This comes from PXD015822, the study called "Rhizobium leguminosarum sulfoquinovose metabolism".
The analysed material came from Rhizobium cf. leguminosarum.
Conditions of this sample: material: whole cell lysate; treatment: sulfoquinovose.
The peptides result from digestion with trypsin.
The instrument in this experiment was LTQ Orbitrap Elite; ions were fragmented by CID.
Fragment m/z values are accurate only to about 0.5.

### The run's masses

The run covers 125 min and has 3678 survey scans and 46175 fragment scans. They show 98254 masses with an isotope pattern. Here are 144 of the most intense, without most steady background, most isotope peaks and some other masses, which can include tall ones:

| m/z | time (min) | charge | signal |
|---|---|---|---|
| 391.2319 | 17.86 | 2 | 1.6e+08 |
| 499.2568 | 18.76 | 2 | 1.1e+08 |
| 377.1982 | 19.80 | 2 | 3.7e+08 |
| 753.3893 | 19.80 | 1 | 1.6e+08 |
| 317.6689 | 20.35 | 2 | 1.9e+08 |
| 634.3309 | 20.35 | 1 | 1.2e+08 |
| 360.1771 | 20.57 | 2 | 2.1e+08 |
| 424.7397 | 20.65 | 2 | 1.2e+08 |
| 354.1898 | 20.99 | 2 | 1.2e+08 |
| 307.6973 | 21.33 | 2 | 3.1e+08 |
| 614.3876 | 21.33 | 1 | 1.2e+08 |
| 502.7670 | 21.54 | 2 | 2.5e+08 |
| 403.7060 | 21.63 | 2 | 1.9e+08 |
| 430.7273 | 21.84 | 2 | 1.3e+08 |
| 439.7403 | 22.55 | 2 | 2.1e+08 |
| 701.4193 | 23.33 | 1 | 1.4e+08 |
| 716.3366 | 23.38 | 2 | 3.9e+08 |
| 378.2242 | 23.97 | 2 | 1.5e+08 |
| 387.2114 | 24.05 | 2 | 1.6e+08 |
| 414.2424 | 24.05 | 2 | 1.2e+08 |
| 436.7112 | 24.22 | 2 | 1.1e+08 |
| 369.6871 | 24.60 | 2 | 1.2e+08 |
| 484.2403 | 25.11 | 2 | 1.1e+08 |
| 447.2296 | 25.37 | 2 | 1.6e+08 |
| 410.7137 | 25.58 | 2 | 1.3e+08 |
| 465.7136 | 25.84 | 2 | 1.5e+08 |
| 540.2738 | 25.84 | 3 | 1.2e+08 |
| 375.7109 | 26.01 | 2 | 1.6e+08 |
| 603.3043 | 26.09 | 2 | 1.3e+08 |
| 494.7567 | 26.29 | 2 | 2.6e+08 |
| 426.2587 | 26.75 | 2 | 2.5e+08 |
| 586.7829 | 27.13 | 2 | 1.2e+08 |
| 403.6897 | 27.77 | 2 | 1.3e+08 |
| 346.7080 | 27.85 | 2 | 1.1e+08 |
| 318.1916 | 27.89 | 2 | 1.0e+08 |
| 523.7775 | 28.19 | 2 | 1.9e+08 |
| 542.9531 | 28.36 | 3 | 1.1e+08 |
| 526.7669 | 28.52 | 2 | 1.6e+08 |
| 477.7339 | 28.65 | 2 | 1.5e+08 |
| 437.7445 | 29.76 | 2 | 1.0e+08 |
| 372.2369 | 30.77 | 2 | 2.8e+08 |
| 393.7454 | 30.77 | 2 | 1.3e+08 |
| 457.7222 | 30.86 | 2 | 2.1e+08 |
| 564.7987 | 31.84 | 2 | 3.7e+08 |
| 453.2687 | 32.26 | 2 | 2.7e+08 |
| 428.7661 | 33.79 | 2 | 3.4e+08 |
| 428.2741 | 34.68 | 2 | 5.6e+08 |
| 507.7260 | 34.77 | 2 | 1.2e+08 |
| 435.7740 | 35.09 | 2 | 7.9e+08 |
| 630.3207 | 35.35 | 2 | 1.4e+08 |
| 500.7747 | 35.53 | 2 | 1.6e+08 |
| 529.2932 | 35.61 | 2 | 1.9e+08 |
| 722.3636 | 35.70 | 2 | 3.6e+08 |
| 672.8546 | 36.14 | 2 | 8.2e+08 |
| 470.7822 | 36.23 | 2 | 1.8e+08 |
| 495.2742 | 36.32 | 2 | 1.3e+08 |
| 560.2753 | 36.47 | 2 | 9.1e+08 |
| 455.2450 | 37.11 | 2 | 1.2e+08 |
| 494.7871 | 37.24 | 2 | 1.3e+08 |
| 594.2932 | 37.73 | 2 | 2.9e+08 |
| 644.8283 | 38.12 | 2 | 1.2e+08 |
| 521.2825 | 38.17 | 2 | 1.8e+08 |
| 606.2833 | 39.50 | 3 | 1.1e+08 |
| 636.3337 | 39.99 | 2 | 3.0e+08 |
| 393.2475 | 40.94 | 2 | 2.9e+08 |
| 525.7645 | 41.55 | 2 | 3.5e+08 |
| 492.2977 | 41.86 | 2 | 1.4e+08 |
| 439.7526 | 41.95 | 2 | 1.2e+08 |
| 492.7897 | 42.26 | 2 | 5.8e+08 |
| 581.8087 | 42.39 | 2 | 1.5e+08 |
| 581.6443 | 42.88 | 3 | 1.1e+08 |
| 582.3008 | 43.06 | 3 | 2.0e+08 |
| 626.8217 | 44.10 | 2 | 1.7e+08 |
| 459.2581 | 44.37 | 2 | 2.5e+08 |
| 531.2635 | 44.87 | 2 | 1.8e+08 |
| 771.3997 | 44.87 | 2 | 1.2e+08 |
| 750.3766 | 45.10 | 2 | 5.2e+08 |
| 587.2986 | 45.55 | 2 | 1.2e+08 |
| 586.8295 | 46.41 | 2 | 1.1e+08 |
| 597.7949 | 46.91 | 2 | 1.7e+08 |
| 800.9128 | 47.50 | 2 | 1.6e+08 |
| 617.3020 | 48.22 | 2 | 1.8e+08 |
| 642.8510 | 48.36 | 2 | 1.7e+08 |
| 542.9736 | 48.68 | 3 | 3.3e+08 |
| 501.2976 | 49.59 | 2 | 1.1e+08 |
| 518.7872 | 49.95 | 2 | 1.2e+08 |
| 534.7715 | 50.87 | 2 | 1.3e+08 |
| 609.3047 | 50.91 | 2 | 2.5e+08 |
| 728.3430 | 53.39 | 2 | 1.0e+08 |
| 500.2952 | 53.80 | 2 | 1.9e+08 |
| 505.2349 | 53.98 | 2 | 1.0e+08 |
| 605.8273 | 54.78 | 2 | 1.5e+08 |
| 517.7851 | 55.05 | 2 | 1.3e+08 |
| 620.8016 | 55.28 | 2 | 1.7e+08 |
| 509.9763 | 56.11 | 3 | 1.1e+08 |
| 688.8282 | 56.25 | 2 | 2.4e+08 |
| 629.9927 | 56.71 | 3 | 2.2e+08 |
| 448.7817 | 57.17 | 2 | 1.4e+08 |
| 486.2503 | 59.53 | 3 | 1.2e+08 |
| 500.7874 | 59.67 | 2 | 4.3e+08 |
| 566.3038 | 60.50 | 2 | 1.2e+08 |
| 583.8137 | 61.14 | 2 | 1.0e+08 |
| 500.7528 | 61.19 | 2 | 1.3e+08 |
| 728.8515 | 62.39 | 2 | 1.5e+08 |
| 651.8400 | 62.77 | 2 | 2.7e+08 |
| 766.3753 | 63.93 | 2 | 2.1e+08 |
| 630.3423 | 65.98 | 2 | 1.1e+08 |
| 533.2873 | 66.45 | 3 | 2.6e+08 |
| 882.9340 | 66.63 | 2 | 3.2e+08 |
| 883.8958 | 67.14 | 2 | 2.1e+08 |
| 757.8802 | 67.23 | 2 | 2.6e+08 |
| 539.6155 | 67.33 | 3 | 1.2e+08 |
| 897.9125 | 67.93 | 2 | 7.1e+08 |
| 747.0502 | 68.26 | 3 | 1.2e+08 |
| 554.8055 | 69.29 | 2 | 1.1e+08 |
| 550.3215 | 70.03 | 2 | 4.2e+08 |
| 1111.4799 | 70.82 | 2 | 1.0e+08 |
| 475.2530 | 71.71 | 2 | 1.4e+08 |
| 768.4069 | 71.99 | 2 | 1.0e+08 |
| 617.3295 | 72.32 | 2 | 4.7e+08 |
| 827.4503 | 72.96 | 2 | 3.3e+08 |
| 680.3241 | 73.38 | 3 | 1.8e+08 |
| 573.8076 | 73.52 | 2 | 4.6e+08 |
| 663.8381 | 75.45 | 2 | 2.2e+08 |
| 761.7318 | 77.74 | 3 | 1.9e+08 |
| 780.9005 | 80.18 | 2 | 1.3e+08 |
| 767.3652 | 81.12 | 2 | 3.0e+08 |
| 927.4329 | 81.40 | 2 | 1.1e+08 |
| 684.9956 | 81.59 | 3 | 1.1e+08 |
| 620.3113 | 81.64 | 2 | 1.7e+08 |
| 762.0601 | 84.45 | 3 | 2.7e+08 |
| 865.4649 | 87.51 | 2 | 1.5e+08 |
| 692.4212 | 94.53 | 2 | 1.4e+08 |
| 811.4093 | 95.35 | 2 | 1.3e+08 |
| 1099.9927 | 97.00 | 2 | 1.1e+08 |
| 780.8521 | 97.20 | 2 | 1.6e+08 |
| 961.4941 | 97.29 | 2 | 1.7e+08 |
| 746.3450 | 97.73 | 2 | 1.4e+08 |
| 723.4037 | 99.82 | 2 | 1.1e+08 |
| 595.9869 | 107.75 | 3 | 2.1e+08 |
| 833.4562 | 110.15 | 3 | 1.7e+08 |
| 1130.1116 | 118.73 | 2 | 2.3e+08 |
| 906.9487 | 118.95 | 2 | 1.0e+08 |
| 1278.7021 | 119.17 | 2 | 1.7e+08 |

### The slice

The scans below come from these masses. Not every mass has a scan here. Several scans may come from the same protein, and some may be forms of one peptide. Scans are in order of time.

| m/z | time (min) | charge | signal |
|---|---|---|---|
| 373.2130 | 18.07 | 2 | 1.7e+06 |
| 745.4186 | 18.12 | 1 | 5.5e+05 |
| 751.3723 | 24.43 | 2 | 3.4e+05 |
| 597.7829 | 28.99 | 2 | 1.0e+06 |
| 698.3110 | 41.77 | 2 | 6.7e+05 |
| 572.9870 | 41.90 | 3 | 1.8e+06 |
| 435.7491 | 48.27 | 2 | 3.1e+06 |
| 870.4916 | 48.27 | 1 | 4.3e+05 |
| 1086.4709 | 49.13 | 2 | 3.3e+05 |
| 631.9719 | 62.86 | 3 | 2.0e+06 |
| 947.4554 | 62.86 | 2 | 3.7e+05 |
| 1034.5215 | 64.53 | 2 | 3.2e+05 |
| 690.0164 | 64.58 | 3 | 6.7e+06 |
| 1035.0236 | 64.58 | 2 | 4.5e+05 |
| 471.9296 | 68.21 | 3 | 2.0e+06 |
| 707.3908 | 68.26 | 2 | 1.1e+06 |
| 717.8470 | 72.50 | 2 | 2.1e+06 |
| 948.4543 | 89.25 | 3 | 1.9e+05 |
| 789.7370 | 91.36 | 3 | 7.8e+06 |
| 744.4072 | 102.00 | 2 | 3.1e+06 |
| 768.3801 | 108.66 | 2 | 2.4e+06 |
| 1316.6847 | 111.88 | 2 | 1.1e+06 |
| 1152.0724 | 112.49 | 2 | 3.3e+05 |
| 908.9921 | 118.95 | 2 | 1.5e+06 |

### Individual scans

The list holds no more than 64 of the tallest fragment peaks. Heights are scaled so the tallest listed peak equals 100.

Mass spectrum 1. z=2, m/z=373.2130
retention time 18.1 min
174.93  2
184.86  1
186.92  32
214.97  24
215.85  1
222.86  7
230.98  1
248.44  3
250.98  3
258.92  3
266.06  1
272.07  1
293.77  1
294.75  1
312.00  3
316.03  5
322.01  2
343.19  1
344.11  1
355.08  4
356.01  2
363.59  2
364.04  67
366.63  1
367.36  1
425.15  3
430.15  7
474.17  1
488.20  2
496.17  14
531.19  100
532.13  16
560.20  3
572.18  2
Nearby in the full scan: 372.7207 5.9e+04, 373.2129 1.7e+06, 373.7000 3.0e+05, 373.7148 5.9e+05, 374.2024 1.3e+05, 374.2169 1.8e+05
Matches: {"TITSAPR": "98%"}
Source protein: Gfo/Idh/MocA family oxidoreductase (HLI17_25760, A0A7Y2R9I0, Rhizobium laguerreae)
Explained peaks:
186.92: a2
214.97: b2
316.03: b3
364.04: precursor-H2O++
430.15: y4
531.19: y5
532.13: y5 M+1

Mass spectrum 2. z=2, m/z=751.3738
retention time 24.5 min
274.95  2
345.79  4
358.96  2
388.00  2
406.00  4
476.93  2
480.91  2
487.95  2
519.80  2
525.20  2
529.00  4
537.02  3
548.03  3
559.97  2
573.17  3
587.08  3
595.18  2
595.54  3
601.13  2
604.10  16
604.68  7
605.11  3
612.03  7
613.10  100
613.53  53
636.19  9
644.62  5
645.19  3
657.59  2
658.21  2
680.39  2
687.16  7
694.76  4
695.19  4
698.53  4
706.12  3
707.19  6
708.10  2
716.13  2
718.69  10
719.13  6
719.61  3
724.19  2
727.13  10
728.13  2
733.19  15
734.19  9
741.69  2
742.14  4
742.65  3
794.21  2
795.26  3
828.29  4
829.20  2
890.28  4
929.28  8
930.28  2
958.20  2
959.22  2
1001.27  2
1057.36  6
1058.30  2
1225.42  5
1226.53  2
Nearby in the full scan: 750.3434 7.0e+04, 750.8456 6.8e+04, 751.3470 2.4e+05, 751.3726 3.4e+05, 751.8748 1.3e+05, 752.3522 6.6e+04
Matches: {"LYPAGATTN[Deamidated]SHGGVR": "98%"}
Source protein: Dihydroorotase (pyrC, A0A7Y2W8X3, Rhizobium laguerreae)
Explained peaks:
388.00: y4
525.20: y5
573.17: b6
604.10: y13-H2O++
612.03: y6
613.10: y13++
694.76: y14++
727.13: y7
728.13: y7 M+1
828.29: y8
829.20: y8 M+1
890.28: b9
929.28: y9
930.28: y9 M+1
959.22: b10-H2O
1057.36: y11
1058.30: y11 M+1
1225.42: y13
1226.53: y13 M+1

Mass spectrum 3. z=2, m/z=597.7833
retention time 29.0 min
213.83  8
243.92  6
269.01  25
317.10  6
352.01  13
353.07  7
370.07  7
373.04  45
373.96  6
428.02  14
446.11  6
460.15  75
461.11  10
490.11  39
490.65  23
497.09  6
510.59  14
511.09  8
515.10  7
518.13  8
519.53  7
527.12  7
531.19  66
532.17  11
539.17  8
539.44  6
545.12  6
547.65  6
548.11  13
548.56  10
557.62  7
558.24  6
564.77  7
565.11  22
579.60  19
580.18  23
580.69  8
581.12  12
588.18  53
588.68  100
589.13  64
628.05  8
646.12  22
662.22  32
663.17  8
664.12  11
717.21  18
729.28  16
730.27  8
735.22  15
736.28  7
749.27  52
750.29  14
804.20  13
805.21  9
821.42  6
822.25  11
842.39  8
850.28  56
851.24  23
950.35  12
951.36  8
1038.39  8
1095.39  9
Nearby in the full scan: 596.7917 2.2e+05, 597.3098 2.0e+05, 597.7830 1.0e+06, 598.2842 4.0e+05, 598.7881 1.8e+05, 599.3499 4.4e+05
Matches: {"VGGMTSMASPTR": "99%"}
Source protein: Gfo/Idh/MocA family oxidoreductase (HLI17_25760, A0A7Y2R9I0, Rhizobium laguerreae)
Explained peaks:
317.10: a4
373.04: y3
373.96: y3 M+1
428.02: b5-H2O
446.11: b5
460.15: y4
461.11: y4 M+1
515.10: b6-H2O
531.19: y5
532.17: y5 M+1
539.17: y11-H2O++
548.11: y11++
588.68: precursor-H2O++
646.12: b7-H2O
662.22: y6
663.17: y6 M+1
664.12: b7
717.21: b8-H2O
735.22: b8
736.28: b8 M+1
749.27: y7
750.29: y7 M+1
804.20: b9-H2O
822.25: b9
850.28: y8
851.24: y8 M+1
1038.39: y10
1095.39: y11

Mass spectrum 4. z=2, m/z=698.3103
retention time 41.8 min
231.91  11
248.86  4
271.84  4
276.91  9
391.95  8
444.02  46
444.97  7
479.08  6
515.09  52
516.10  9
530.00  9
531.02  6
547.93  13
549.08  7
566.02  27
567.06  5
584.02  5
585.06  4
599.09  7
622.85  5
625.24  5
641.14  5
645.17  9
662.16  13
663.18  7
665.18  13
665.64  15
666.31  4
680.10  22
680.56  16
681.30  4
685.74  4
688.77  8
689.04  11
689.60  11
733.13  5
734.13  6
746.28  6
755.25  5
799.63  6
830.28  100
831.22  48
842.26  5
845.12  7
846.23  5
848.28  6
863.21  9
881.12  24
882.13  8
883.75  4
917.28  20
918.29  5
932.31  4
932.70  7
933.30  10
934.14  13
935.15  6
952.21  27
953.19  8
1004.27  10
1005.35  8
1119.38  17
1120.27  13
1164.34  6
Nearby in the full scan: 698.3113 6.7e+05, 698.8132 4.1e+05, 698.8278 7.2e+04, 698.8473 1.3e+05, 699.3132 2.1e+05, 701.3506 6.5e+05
Matches: {"FEDSSPAFAPDGR": "99%"}
Source protein: Creatininase (A4U53_04935, A0A179BH33, Rhizobium leguminosarum)
Explained peaks:
231.91: y2
248.86: a2
276.91: b2
391.95: b3
444.02: y4
444.97: y4 M+1
479.08: b4
515.09: y5
516.10: y5 M+1
547.93: b5-H2O
566.02: b5
567.06: b5 M+1
645.17: y6-NH3 or b6-H2O
662.16: y6
689.04: precursor-H2O++
733.13: y7
734.13: b7
830.28: y8
831.22: y8 M+1
863.21: b8-H2O
881.12: b8
882.13: b8 M+1
917.28: y9
918.29: y9 M+1
934.14: b9-H2O
935.15: b9-H2O M+1
952.21: b9
953.19: b9 M+1
1004.27: y10
1005.35: y10 M+1
1119.38: y11
1120.27: y11 M+1
1164.34: b11

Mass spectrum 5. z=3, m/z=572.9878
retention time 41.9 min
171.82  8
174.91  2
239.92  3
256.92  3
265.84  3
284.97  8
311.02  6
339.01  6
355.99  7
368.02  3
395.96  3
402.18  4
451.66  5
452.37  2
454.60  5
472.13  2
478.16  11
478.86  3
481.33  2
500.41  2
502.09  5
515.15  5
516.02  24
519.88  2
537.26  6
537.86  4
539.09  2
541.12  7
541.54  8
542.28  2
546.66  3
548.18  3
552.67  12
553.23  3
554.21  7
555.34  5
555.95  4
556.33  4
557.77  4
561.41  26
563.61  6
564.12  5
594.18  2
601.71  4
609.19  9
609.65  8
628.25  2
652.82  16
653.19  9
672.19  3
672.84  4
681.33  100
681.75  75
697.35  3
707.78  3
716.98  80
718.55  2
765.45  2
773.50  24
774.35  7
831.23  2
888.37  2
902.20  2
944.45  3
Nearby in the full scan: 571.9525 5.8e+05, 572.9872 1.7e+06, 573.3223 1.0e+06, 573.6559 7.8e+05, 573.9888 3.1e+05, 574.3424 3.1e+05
Matches: {"GNLAGSITTHHLIINR": "99%"}
Source protein: Dihydroorotase (pyrC, A0A7Y2W8X3, Rhizobium laguerreae)
Explained peaks:
171.82: b2
256.92: a3
284.97: b3
339.01: b4-NH3
355.99: b4
402.18: y3
478.16: y13+++
515.15: y4
516.02: y14+++
552.67: y9++
601.71: b12++
609.19: y10++
628.25: y5
652.82: y11++
681.33: y12++
716.98: y13++
765.45: y6
773.50: y14++

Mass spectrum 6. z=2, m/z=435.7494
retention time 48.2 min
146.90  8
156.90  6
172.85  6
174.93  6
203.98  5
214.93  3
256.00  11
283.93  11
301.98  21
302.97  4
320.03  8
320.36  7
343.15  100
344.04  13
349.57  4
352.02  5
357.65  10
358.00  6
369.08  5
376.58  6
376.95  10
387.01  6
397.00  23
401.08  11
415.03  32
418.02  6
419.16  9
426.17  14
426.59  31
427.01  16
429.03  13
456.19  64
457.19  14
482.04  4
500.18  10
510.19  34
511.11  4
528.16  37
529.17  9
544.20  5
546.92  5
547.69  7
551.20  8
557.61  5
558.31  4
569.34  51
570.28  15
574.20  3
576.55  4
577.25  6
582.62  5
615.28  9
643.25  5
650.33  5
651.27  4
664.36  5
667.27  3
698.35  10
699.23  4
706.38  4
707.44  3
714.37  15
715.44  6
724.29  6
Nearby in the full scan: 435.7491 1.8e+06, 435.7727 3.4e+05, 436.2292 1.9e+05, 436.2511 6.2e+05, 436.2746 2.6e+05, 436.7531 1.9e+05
Matches: {"N[Deamidated]GEIIPVK": "99%"}
Source protein: Gfo/Idh/MocA family oxidoreductase (HLI17_25760, A0A7Y2R9I0, Rhizobium laguerreae)
Explained peaks:
283.93: b3-H2O
301.98: b3
343.15: y3
397.00: b4-H2O
415.03: b4
426.59: precursor-H2O++
456.19: y4
457.19: y4 M+1
500.18: a5
510.19: b5-H2O
528.16: b5
529.17: b5 M+1
569.34: y5
570.28: y5 M+1
698.35: y6
699.23: y6 M+1
724.29: b7

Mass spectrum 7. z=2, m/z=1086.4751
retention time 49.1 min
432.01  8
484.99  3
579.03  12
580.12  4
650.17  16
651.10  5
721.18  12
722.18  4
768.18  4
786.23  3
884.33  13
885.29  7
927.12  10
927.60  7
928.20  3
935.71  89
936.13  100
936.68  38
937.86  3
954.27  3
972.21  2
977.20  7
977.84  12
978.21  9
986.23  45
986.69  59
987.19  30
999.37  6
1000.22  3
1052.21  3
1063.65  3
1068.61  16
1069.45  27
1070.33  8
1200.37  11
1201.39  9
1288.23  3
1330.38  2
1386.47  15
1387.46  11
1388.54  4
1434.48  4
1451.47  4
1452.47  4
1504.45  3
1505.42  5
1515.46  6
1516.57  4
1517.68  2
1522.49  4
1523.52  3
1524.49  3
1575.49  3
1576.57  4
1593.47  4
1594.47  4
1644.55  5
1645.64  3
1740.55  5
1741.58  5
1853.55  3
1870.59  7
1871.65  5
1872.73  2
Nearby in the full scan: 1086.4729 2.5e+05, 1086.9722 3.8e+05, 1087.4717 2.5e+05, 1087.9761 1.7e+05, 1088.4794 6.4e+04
Matches: {"TVTPEEEGENSDYAAFEQR": "99%"}
Source protein: Polysaccharide biosynthesis protein GumN (A4U53_12255, A0A179BZ05, Rhizobium leguminosarum)
Explained peaks:
432.01: y3
579.03: y4
580.12: y4 M+1
650.17: y5
651.10: y5 M+1
721.18: y6
722.18: y6 M+1
768.18: b7-H2O
786.23: b7
884.33: y7
885.29: y7 M+1
936.13: y16++
954.27: b9-H2O
972.21: b9
977.84: y17-H2O++ or y17-NH3++
986.69: y17++
999.37: y8
1000.22: y8 M+1
1069.45: y9-NH3 or b10-NH3
1200.37: y10
1201.39: y10 M+1
1288.23: b12
1386.47: y12
1387.46: y12 M+1
1434.48: b13-NH3
1451.47: b13
1452.47: b13 M+1
1504.45: b14-H2O
1505.42: b14-NH3
1515.46: y13
1516.57: y13 M+1
1522.49: b14
1523.52: b14 M+1
1575.49: b15-H2O
1576.57: b15-NH3
1593.47: b15
1594.47: b15 M+1
1644.55: y14
1645.64: y14 M+1
1740.55: b16
1741.58: b16 M+1
1853.55: y16-NH3
1870.59: y16
1871.65: y16 M+1

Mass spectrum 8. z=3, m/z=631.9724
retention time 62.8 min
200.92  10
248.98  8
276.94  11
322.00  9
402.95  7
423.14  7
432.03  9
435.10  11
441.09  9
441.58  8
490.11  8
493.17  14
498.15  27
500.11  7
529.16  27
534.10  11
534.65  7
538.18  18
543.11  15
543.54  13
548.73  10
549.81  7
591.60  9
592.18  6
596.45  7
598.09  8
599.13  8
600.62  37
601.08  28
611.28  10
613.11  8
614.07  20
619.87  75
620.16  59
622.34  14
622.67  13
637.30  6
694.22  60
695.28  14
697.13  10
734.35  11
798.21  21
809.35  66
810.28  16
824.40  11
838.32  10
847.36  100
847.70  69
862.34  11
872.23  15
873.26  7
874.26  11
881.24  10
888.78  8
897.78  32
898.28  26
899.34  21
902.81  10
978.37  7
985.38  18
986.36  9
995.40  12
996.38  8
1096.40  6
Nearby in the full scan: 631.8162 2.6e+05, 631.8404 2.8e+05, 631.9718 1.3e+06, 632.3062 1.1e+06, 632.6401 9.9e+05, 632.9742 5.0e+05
Matches: {"VTMEHVTTWDGVDYIK": "99%"}
Source protein: Dihydroorotase (pyrC, A0A7Y2W8X3, Rhizobium laguerreae)
Explained peaks:
200.92: b2
423.14: y3
441.09: b8-H2O++
498.15: y8++
538.18: y4
543.11: b9++
548.73: y9++
598.09: b5
600.62: b10++
620.16: b11-H2O++ or y5-NH3
637.30: y5
694.22: y6
695.28: y6 M+1
697.13: b6
798.21: b7
809.35: y7
810.28: y7 M+1
847.36: y14++
874.26: b15++
897.78: y15++
978.37: y8-NH3
995.40: y8
996.38: y8 M+1
1096.40: y9

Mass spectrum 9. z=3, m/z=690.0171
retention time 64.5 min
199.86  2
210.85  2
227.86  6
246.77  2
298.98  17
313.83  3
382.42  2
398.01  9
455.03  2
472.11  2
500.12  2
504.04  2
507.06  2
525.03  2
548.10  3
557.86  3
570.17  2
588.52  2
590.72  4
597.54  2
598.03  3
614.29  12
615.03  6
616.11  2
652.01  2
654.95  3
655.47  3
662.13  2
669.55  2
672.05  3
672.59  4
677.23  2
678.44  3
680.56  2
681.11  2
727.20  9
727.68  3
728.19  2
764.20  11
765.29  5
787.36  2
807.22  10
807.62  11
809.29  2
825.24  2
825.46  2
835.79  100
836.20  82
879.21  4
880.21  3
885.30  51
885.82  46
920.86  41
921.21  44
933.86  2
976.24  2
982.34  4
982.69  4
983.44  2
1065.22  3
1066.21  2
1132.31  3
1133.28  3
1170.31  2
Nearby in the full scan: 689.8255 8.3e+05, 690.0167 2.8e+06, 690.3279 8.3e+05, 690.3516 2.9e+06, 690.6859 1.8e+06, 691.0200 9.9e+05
Matches: {"NLAVGC[Carbamidomethyl]APDTFLGGAHQLAR": "90%"}
Source protein: Gfo/Idh/MocA family oxidoreductase (HLI17_25760, A0A7Y2R9I0, Rhizobium laguerreae)
Explained peaks:
199.86: a2
298.98: b3
398.01: b4
598.03: b6-NH3
614.29: y18+++
615.03: b6
616.11: b6 M+1
727.20: y14++
807.62: y15++
809.29: y8
835.79: y16++
885.30: y17++
921.21: y18++

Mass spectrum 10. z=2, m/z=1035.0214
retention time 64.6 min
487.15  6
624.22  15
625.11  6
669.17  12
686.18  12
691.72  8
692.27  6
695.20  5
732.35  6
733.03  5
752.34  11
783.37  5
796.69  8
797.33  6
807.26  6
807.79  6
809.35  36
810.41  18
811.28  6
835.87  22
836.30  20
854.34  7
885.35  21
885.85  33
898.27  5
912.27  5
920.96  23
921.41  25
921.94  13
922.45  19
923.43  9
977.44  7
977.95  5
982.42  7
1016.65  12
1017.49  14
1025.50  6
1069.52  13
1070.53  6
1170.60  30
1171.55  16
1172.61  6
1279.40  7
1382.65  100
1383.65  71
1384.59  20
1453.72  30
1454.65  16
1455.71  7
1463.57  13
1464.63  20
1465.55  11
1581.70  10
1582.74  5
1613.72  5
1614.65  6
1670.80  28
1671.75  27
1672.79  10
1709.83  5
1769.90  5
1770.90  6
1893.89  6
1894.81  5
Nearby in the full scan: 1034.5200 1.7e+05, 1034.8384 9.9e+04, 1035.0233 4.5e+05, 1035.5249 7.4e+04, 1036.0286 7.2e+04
Matches: {"NLAVGC[Carbamidomethyl]APDTFLGGAHQLAR picked at isotope +1": "98%"}
Source protein: Gfo/Idh/MocA family oxidoreductase (HLI17_25760, A0A7Y2R9I0, Rhizobium laguerreae)
Explained peaks:
487.15: y4
624.22: y5
625.11: y5 M+1
669.17: b7-NH3
686.18: b7
691.72: y13++
695.20: y6
752.34: y7
783.37: b8
807.79: y15++
809.35: y8
810.41: y8 M+1
835.87: y16++
885.85: y17++
898.27: b9
921.41: y18++
922.45: y9
923.43: y9 M+1
977.44: y19++
982.42: b10-NH3
1025.50: precursor-H2O++
1069.52: y10
1070.53: y10 M+1
1170.60: y11
1171.55: y11 M+1
1382.65: y13
1383.65: y13 M+1
1453.72: y14
1454.65: y14 M+1
1581.70: b16
1582.74: b16 M+1
1613.72: y15
1614.65: y15 M+1
1670.80: y16
1671.75: y16 M+1
1709.83: b17
1769.90: y17
1770.90: y17 M+1
1893.89: b19
1894.81: b19 M+1

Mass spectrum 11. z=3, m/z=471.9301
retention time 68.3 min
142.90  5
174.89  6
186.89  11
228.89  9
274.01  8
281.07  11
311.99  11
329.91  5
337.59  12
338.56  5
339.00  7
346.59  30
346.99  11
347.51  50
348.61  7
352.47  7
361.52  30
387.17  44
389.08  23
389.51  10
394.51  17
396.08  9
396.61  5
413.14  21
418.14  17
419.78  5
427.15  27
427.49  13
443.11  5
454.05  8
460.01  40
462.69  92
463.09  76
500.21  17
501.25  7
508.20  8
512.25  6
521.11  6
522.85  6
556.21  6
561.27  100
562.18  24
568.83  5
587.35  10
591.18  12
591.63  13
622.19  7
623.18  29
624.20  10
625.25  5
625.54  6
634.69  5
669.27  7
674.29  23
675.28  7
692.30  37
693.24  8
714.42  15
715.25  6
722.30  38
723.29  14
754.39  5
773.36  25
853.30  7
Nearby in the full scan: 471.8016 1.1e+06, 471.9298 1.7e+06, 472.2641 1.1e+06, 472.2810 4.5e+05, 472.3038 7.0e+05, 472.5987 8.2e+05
Matches: {"TLHGVDVMTSILK": "99%"}
Source protein: Gfo/Idh/MocA family oxidoreductase (HLI17_25760, A0A7Y2R9I0, Rhizobium laguerreae)
Explained peaks:
281.07: y5++
311.99: b6++
337.59: y6-H2O++
346.59: y6++
361.52: b7++
387.17: y7-H2O++
396.08: y7++
418.14: b8-H2O++
427.15: b8++
508.20: b5
521.11: b10++
561.27: y5
562.18: y5 M+1
623.18: b6
624.20: b6 M+1
674.29: y6-H2O
692.30: y6
693.24: y6 M+1
722.30: b7
723.29: b7 M+1
773.36: y7-H2O
853.30: b8

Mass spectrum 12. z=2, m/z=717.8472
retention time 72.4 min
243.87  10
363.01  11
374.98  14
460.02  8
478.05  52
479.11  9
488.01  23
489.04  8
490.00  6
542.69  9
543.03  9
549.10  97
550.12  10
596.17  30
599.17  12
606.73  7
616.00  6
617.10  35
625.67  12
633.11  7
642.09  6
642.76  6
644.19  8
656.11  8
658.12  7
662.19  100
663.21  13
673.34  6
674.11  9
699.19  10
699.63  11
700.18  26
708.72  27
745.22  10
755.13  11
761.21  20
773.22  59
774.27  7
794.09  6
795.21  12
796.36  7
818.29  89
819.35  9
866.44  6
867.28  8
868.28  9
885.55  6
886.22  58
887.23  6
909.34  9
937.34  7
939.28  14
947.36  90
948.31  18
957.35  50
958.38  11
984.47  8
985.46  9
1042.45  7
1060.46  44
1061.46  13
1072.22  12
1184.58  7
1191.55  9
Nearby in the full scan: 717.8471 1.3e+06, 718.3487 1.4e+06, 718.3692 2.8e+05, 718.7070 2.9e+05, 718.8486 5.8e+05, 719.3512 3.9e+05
Matches: {"DGAMLEGVIADTSR": "99%"}
Source protein: Dihydroorotase (pyrC, A0A7Y2W8X3, Rhizobium laguerreae)
Explained peaks:
243.87: b3
363.01: y3
374.98: b4
478.05: y4
479.11: y4 M+1
488.01: b5
489.04: b5 M+1
549.10: y5
550.12: y5 M+1
596.17: y11++
599.17: b6-H2O
617.10: b6
644.19: y6-H2O
656.11: b7-H2O
662.19: y6
663.21: y6 M+1
674.11: b7
708.72: precursor-H2O++
745.22: a8
755.13: b8-H2O
761.21: y7
773.22: b8
774.27: b8 M+1
818.29: y8
819.35: y8 M+1
868.28: b9-H2O
886.22: b9
887.23: b9 M+1
939.28: b10-H2O
947.36: y9
948.31: y9 M+1
957.35: b10
958.38: b10 M+1
1042.45: y10-H2O
1060.46: y10
1061.46: y10 M+1
1072.22: b11
1191.55: y11

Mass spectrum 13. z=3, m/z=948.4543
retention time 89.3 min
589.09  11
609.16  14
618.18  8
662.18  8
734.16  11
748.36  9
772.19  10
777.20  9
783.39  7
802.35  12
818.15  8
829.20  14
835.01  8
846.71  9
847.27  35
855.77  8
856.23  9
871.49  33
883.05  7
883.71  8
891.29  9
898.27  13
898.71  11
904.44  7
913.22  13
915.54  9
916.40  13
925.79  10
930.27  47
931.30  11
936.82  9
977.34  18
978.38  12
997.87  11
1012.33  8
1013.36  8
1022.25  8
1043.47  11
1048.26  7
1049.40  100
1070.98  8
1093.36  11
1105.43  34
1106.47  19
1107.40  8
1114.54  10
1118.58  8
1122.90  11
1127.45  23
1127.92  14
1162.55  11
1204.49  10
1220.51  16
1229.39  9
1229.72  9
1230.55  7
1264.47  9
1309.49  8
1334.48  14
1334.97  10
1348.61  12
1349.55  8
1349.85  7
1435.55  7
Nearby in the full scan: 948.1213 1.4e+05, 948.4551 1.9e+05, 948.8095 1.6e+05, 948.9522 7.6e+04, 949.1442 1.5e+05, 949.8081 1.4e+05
Matches: unassigned

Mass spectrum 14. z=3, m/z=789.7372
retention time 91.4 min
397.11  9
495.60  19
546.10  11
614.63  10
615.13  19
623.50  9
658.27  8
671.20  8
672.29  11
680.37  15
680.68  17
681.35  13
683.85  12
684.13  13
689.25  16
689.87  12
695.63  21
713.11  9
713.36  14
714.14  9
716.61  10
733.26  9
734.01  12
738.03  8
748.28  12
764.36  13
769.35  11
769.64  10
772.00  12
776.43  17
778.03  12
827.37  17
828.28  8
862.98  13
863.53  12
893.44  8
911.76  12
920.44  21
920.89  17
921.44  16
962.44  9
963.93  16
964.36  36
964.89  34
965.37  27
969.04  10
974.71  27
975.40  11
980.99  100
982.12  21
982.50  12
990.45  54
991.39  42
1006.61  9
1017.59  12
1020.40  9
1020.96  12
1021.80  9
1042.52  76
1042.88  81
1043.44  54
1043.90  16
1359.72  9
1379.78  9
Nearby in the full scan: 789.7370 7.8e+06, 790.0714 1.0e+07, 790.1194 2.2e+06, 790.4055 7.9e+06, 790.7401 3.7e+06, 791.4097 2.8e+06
Matches: {"IGLPLC[Carbamidomethyl]VHGEVTTPEVDIFDR": "75%"}
Source protein: Dihydroorotase (pyrC, A0A7Y2W8X3, Rhizobium laguerreae), if the peptide is right
Explained peaks:
695.63: y18+++
733.26: y19+++
738.03: b14++
764.36: y6
893.44: y7
990.45: y8
991.39: y8 M+1
1042.88: y18++

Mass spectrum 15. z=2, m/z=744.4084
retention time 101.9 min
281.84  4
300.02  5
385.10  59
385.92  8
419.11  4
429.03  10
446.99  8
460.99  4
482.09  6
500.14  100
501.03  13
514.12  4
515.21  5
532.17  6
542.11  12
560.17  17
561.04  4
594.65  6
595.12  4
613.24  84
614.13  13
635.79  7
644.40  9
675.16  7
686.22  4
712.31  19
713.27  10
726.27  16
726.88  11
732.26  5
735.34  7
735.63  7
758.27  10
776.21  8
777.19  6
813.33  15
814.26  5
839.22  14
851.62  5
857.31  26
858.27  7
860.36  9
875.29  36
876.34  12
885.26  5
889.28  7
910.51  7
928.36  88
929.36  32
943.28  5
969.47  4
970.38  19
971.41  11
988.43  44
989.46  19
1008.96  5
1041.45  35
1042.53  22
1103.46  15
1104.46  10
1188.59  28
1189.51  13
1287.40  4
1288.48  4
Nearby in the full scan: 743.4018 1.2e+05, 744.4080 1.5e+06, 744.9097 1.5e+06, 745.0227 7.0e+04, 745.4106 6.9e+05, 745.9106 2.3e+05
Matches: {"EAVFIDTVLDPLR": "99%"}
Source protein: Dihydroorotase (pyrC, A0A7Y2W8X3, Rhizobium laguerreae)
Explained peaks:
300.02: b3
385.10: y3
385.92: y3 M+1
419.11: a4
429.03: b4-H2O
446.99: b4
482.09: y4-H2O
500.14: y4
501.03: y4 M+1
532.17: a5
542.11: b5-H2O
560.17: b5
561.04: b5 M+1
594.65: y10++
613.24: y5
614.13: y5 M+1
644.40: y11++
675.16: b6
712.31: y6
713.27: y6 M+1
735.34: precursor-H2O++
758.27: b7-H2O
776.21: b7
813.33: y7
814.26: y7 M+1
857.31: b8-H2O
858.27: b8-H2O M+1
875.29: b8
876.34: b8 M+1
910.51: y8-H2O
928.36: y8
929.36: y8 M+1
970.38: b9-H2O
971.41: b9-H2O M+1
988.43: b9
989.46: b9 M+1
1041.45: y9
1042.53: y9 M+1
1103.46: b10
1104.46: b10 M+1
1188.59: y10
1189.51: y10 M+1

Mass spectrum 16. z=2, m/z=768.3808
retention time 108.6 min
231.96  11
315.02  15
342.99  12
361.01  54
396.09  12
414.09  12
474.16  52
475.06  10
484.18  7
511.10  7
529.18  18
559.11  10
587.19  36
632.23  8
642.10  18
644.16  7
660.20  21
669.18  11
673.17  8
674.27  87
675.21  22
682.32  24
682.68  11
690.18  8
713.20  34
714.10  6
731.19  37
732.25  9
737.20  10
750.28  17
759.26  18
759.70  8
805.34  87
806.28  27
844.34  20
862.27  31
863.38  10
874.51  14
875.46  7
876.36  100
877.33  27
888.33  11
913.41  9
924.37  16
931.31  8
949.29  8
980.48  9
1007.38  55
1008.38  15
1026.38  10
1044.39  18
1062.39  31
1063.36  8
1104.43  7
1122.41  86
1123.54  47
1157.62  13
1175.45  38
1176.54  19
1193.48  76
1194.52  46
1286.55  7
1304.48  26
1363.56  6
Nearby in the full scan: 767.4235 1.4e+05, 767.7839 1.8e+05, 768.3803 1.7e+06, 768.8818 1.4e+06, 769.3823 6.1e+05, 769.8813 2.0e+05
Matches: {"TAGLADMAMSLIEGR": "99%"}
Source protein: Gfo/Idh/MocA family oxidoreductase (HLI17_25760, A0A7Y2R9I0, Rhizobium laguerreae)
Explained peaks:
231.96: y2
315.02: a4
342.99: b4 or y3-H2O
361.01: y3
396.09: b5-H2O
414.09: b5
474.16: y4
475.06: y4 M+1
511.10: b6-H2O
529.18: b6
587.19: y5
632.23: a7
642.10: b7-H2O
660.20: b7
673.17: y13-H2O++
674.27: y6
675.21: y6 M+1
682.32: y13++
713.20: b8-H2O
714.10: b8-H2O M+1
731.19: b8
732.25: b8 M+1
759.26: precursor-H2O++
805.34: y7
806.28: y7 M+1
844.34: b9-H2O
862.27: b9
863.38: b9 M+1
876.36: y8
877.33: y8 M+1
931.31: b10-H2O
949.29: b10
1007.38: y9
1008.38: y9 M+1
1044.39: b11-H2O
1062.39: b11
1063.36: b11 M+1
1104.43: y10-H2O
1122.41: y10
1123.54: y10 M+1
1175.45: b12
1176.54: b12 M+1
1193.48: y11
1194.52: y11 M+1
1286.55: b13-H2O
1304.48: b13
1363.56: y13

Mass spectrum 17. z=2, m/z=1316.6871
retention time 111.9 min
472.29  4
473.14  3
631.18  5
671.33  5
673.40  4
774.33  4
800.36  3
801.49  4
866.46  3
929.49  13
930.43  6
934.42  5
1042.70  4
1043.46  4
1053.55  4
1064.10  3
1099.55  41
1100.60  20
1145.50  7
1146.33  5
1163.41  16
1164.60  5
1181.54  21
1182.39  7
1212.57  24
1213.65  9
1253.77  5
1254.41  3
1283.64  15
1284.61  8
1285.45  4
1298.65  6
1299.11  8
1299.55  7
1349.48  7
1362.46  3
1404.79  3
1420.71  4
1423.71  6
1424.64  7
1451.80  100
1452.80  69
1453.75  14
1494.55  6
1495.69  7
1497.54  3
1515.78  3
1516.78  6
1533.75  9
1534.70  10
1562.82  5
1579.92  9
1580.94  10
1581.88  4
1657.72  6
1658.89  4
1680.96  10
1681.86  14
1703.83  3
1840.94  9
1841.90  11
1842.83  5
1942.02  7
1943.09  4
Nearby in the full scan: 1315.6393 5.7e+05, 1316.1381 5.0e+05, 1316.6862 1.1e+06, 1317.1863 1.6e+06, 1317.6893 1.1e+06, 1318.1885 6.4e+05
Matches: {"FIDLTTTC[Carbamidomethyl]TQPAALGIEEAQALLR": "99%"}
Source protein: a variant or close relative of Gfo/Idh/MocA family oxidoreductase (HLI17_25760, A0A7Y2R9I0, Rhizobium laguerreae)
Explained peaks:
472.29: y4
671.33: y6
673.40: b6-H2O
774.33: b7-H2O
800.36: y7
929.49: y8
930.43: y8 M+1
934.42: b8-H2O
1042.70: y9
1053.55: b9
1099.55: y10
1100.60: y10 M+1
1163.41: b10-H2O
1181.54: b10
1182.39: b10 M+1
1212.57: y11
1213.65: y11 M+1
1283.64: y12
1284.61: y12 M+1
1420.71: b13
1451.80: y14
1452.80: y14 M+1
1515.78: b14-H2O
1516.78: b14-NH3
1533.75: b14
1534.70: b14 M+1
1579.92: y15
1580.94: y15 M+1
1680.96: y16
1703.83: b16
1840.94: y17
1841.90: y17 M+1
1942.02: y18
1943.09: y18 M+1

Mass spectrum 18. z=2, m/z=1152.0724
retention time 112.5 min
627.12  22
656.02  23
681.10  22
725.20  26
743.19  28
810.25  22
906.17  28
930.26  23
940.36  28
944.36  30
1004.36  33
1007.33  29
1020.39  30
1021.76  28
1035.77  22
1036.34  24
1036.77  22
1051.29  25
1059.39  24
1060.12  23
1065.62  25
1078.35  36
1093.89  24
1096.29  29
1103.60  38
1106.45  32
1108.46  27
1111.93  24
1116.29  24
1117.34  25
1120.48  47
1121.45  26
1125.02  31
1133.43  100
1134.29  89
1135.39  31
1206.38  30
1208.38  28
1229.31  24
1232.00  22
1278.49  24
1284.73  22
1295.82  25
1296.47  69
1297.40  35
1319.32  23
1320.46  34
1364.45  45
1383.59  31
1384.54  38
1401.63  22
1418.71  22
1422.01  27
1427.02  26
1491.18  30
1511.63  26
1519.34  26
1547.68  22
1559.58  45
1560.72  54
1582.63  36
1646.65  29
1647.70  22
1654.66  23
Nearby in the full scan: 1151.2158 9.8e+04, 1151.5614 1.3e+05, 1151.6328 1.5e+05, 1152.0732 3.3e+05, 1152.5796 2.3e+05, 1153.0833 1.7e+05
Matches: none found

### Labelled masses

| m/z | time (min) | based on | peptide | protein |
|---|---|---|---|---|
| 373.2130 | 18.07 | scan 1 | TITSAPR | Gfo/Idh/MocA family oxidoreductase (A0A7Y2R9I0) |
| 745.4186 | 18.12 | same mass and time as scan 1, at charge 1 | TITSAPR | Gfo/Idh/MocA family oxidoreductase (A0A7Y2R9I0) |
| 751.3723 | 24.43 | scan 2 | LYPAGATTN[Deamidated]SHGGVR | pyrC |
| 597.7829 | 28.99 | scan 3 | VGGMTSMASPTR | Gfo/Idh/MocA family oxidoreductase (A0A7Y2R9I0) |
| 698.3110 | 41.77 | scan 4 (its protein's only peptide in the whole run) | FEDSSPAFAPDGR | Creatininase (A0A179BH33) (rests on one peptide) |
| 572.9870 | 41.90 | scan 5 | GNLAGSITTHHLIINR | pyrC |
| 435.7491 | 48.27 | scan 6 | N[Deamidated]GEIIPVK | Gfo/Idh/MocA family oxidoreductase (A0A7Y2R9I0) |
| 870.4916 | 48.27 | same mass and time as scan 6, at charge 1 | N[Deamidated]GEIIPVK | Gfo/Idh/MocA family oxidoreductase (A0A7Y2R9I0) |
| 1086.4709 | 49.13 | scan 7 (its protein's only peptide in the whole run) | TVTPEEEGENSDYAAFEQR | Polysaccharide biosynthesis protein GumN (A0A179BZ05) (rests on one peptide) |
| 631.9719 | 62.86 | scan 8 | VTMEHVTTWDGVDYIK | pyrC |
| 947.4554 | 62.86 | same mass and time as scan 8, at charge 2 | VTMEHVTTWDGVDYIK | pyrC |
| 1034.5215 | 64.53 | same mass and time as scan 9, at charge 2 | NLAVGC[Carbamidomethyl]APDTFLGGAHQLAR | Gfo/Idh/MocA family oxidoreductase (A0A7Y2R9I0) |
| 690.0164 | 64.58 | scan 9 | NLAVGC[Carbamidomethyl]APDTFLGGAHQLAR | Gfo/Idh/MocA family oxidoreductase (A0A7Y2R9I0) |
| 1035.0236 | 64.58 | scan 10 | NLAVGC[Carbamidomethyl]APDTFLGGAHQLAR picked at isotope +1 | Gfo/Idh/MocA family oxidoreductase (A0A7Y2R9I0) |
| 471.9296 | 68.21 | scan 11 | TLHGVDVMTSILK | Gfo/Idh/MocA family oxidoreductase (A0A7Y2R9I0) |
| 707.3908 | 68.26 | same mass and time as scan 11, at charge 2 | TLHGVDVMTSILK | Gfo/Idh/MocA family oxidoreductase (A0A7Y2R9I0) |
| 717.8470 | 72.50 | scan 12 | DGAMLEGVIADTSR | pyrC |
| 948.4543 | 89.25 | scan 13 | no label | - |
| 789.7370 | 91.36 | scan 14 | IGLPLC[Carbamidomethyl]VHGEVTTPEVDIFDR (uncertain) | pyrC, if the peptide is right |
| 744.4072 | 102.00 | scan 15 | EAVFIDTVLDPLR | pyrC |
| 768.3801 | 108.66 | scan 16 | TAGLADMAMSLIEGR | Gfo/Idh/MocA family oxidoreductase (A0A7Y2R9I0) |
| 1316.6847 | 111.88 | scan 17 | FIDLTTTC[Carbamidomethyl]TQPAALGIEEAQALLR | a variant or close relative of Gfo/Idh/MocA family oxidoreductase (A0A7Y2R9I0) |
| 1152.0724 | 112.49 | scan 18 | no label | - |
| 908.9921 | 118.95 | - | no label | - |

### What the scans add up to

- Scans 1, 3, 6, 9, 10, 11, 16 and 17: 7 peptides of Gfo/Idh/MocA family oxidoreductase (HLI17_25760, A0A7Y2R9I0, Rhizobium laguerreae) or of its close relatives.
- Scans 2, 5, 8, 12 and 15: 5 peptides of Dihydroorotase (pyrC, A0A7Y2W8X3, Rhizobium laguerreae). These scans cover residues 18-31, 100-114, 150-162, 170-185 and 189-204 of its 348 residues. Scan 14 may belong here too.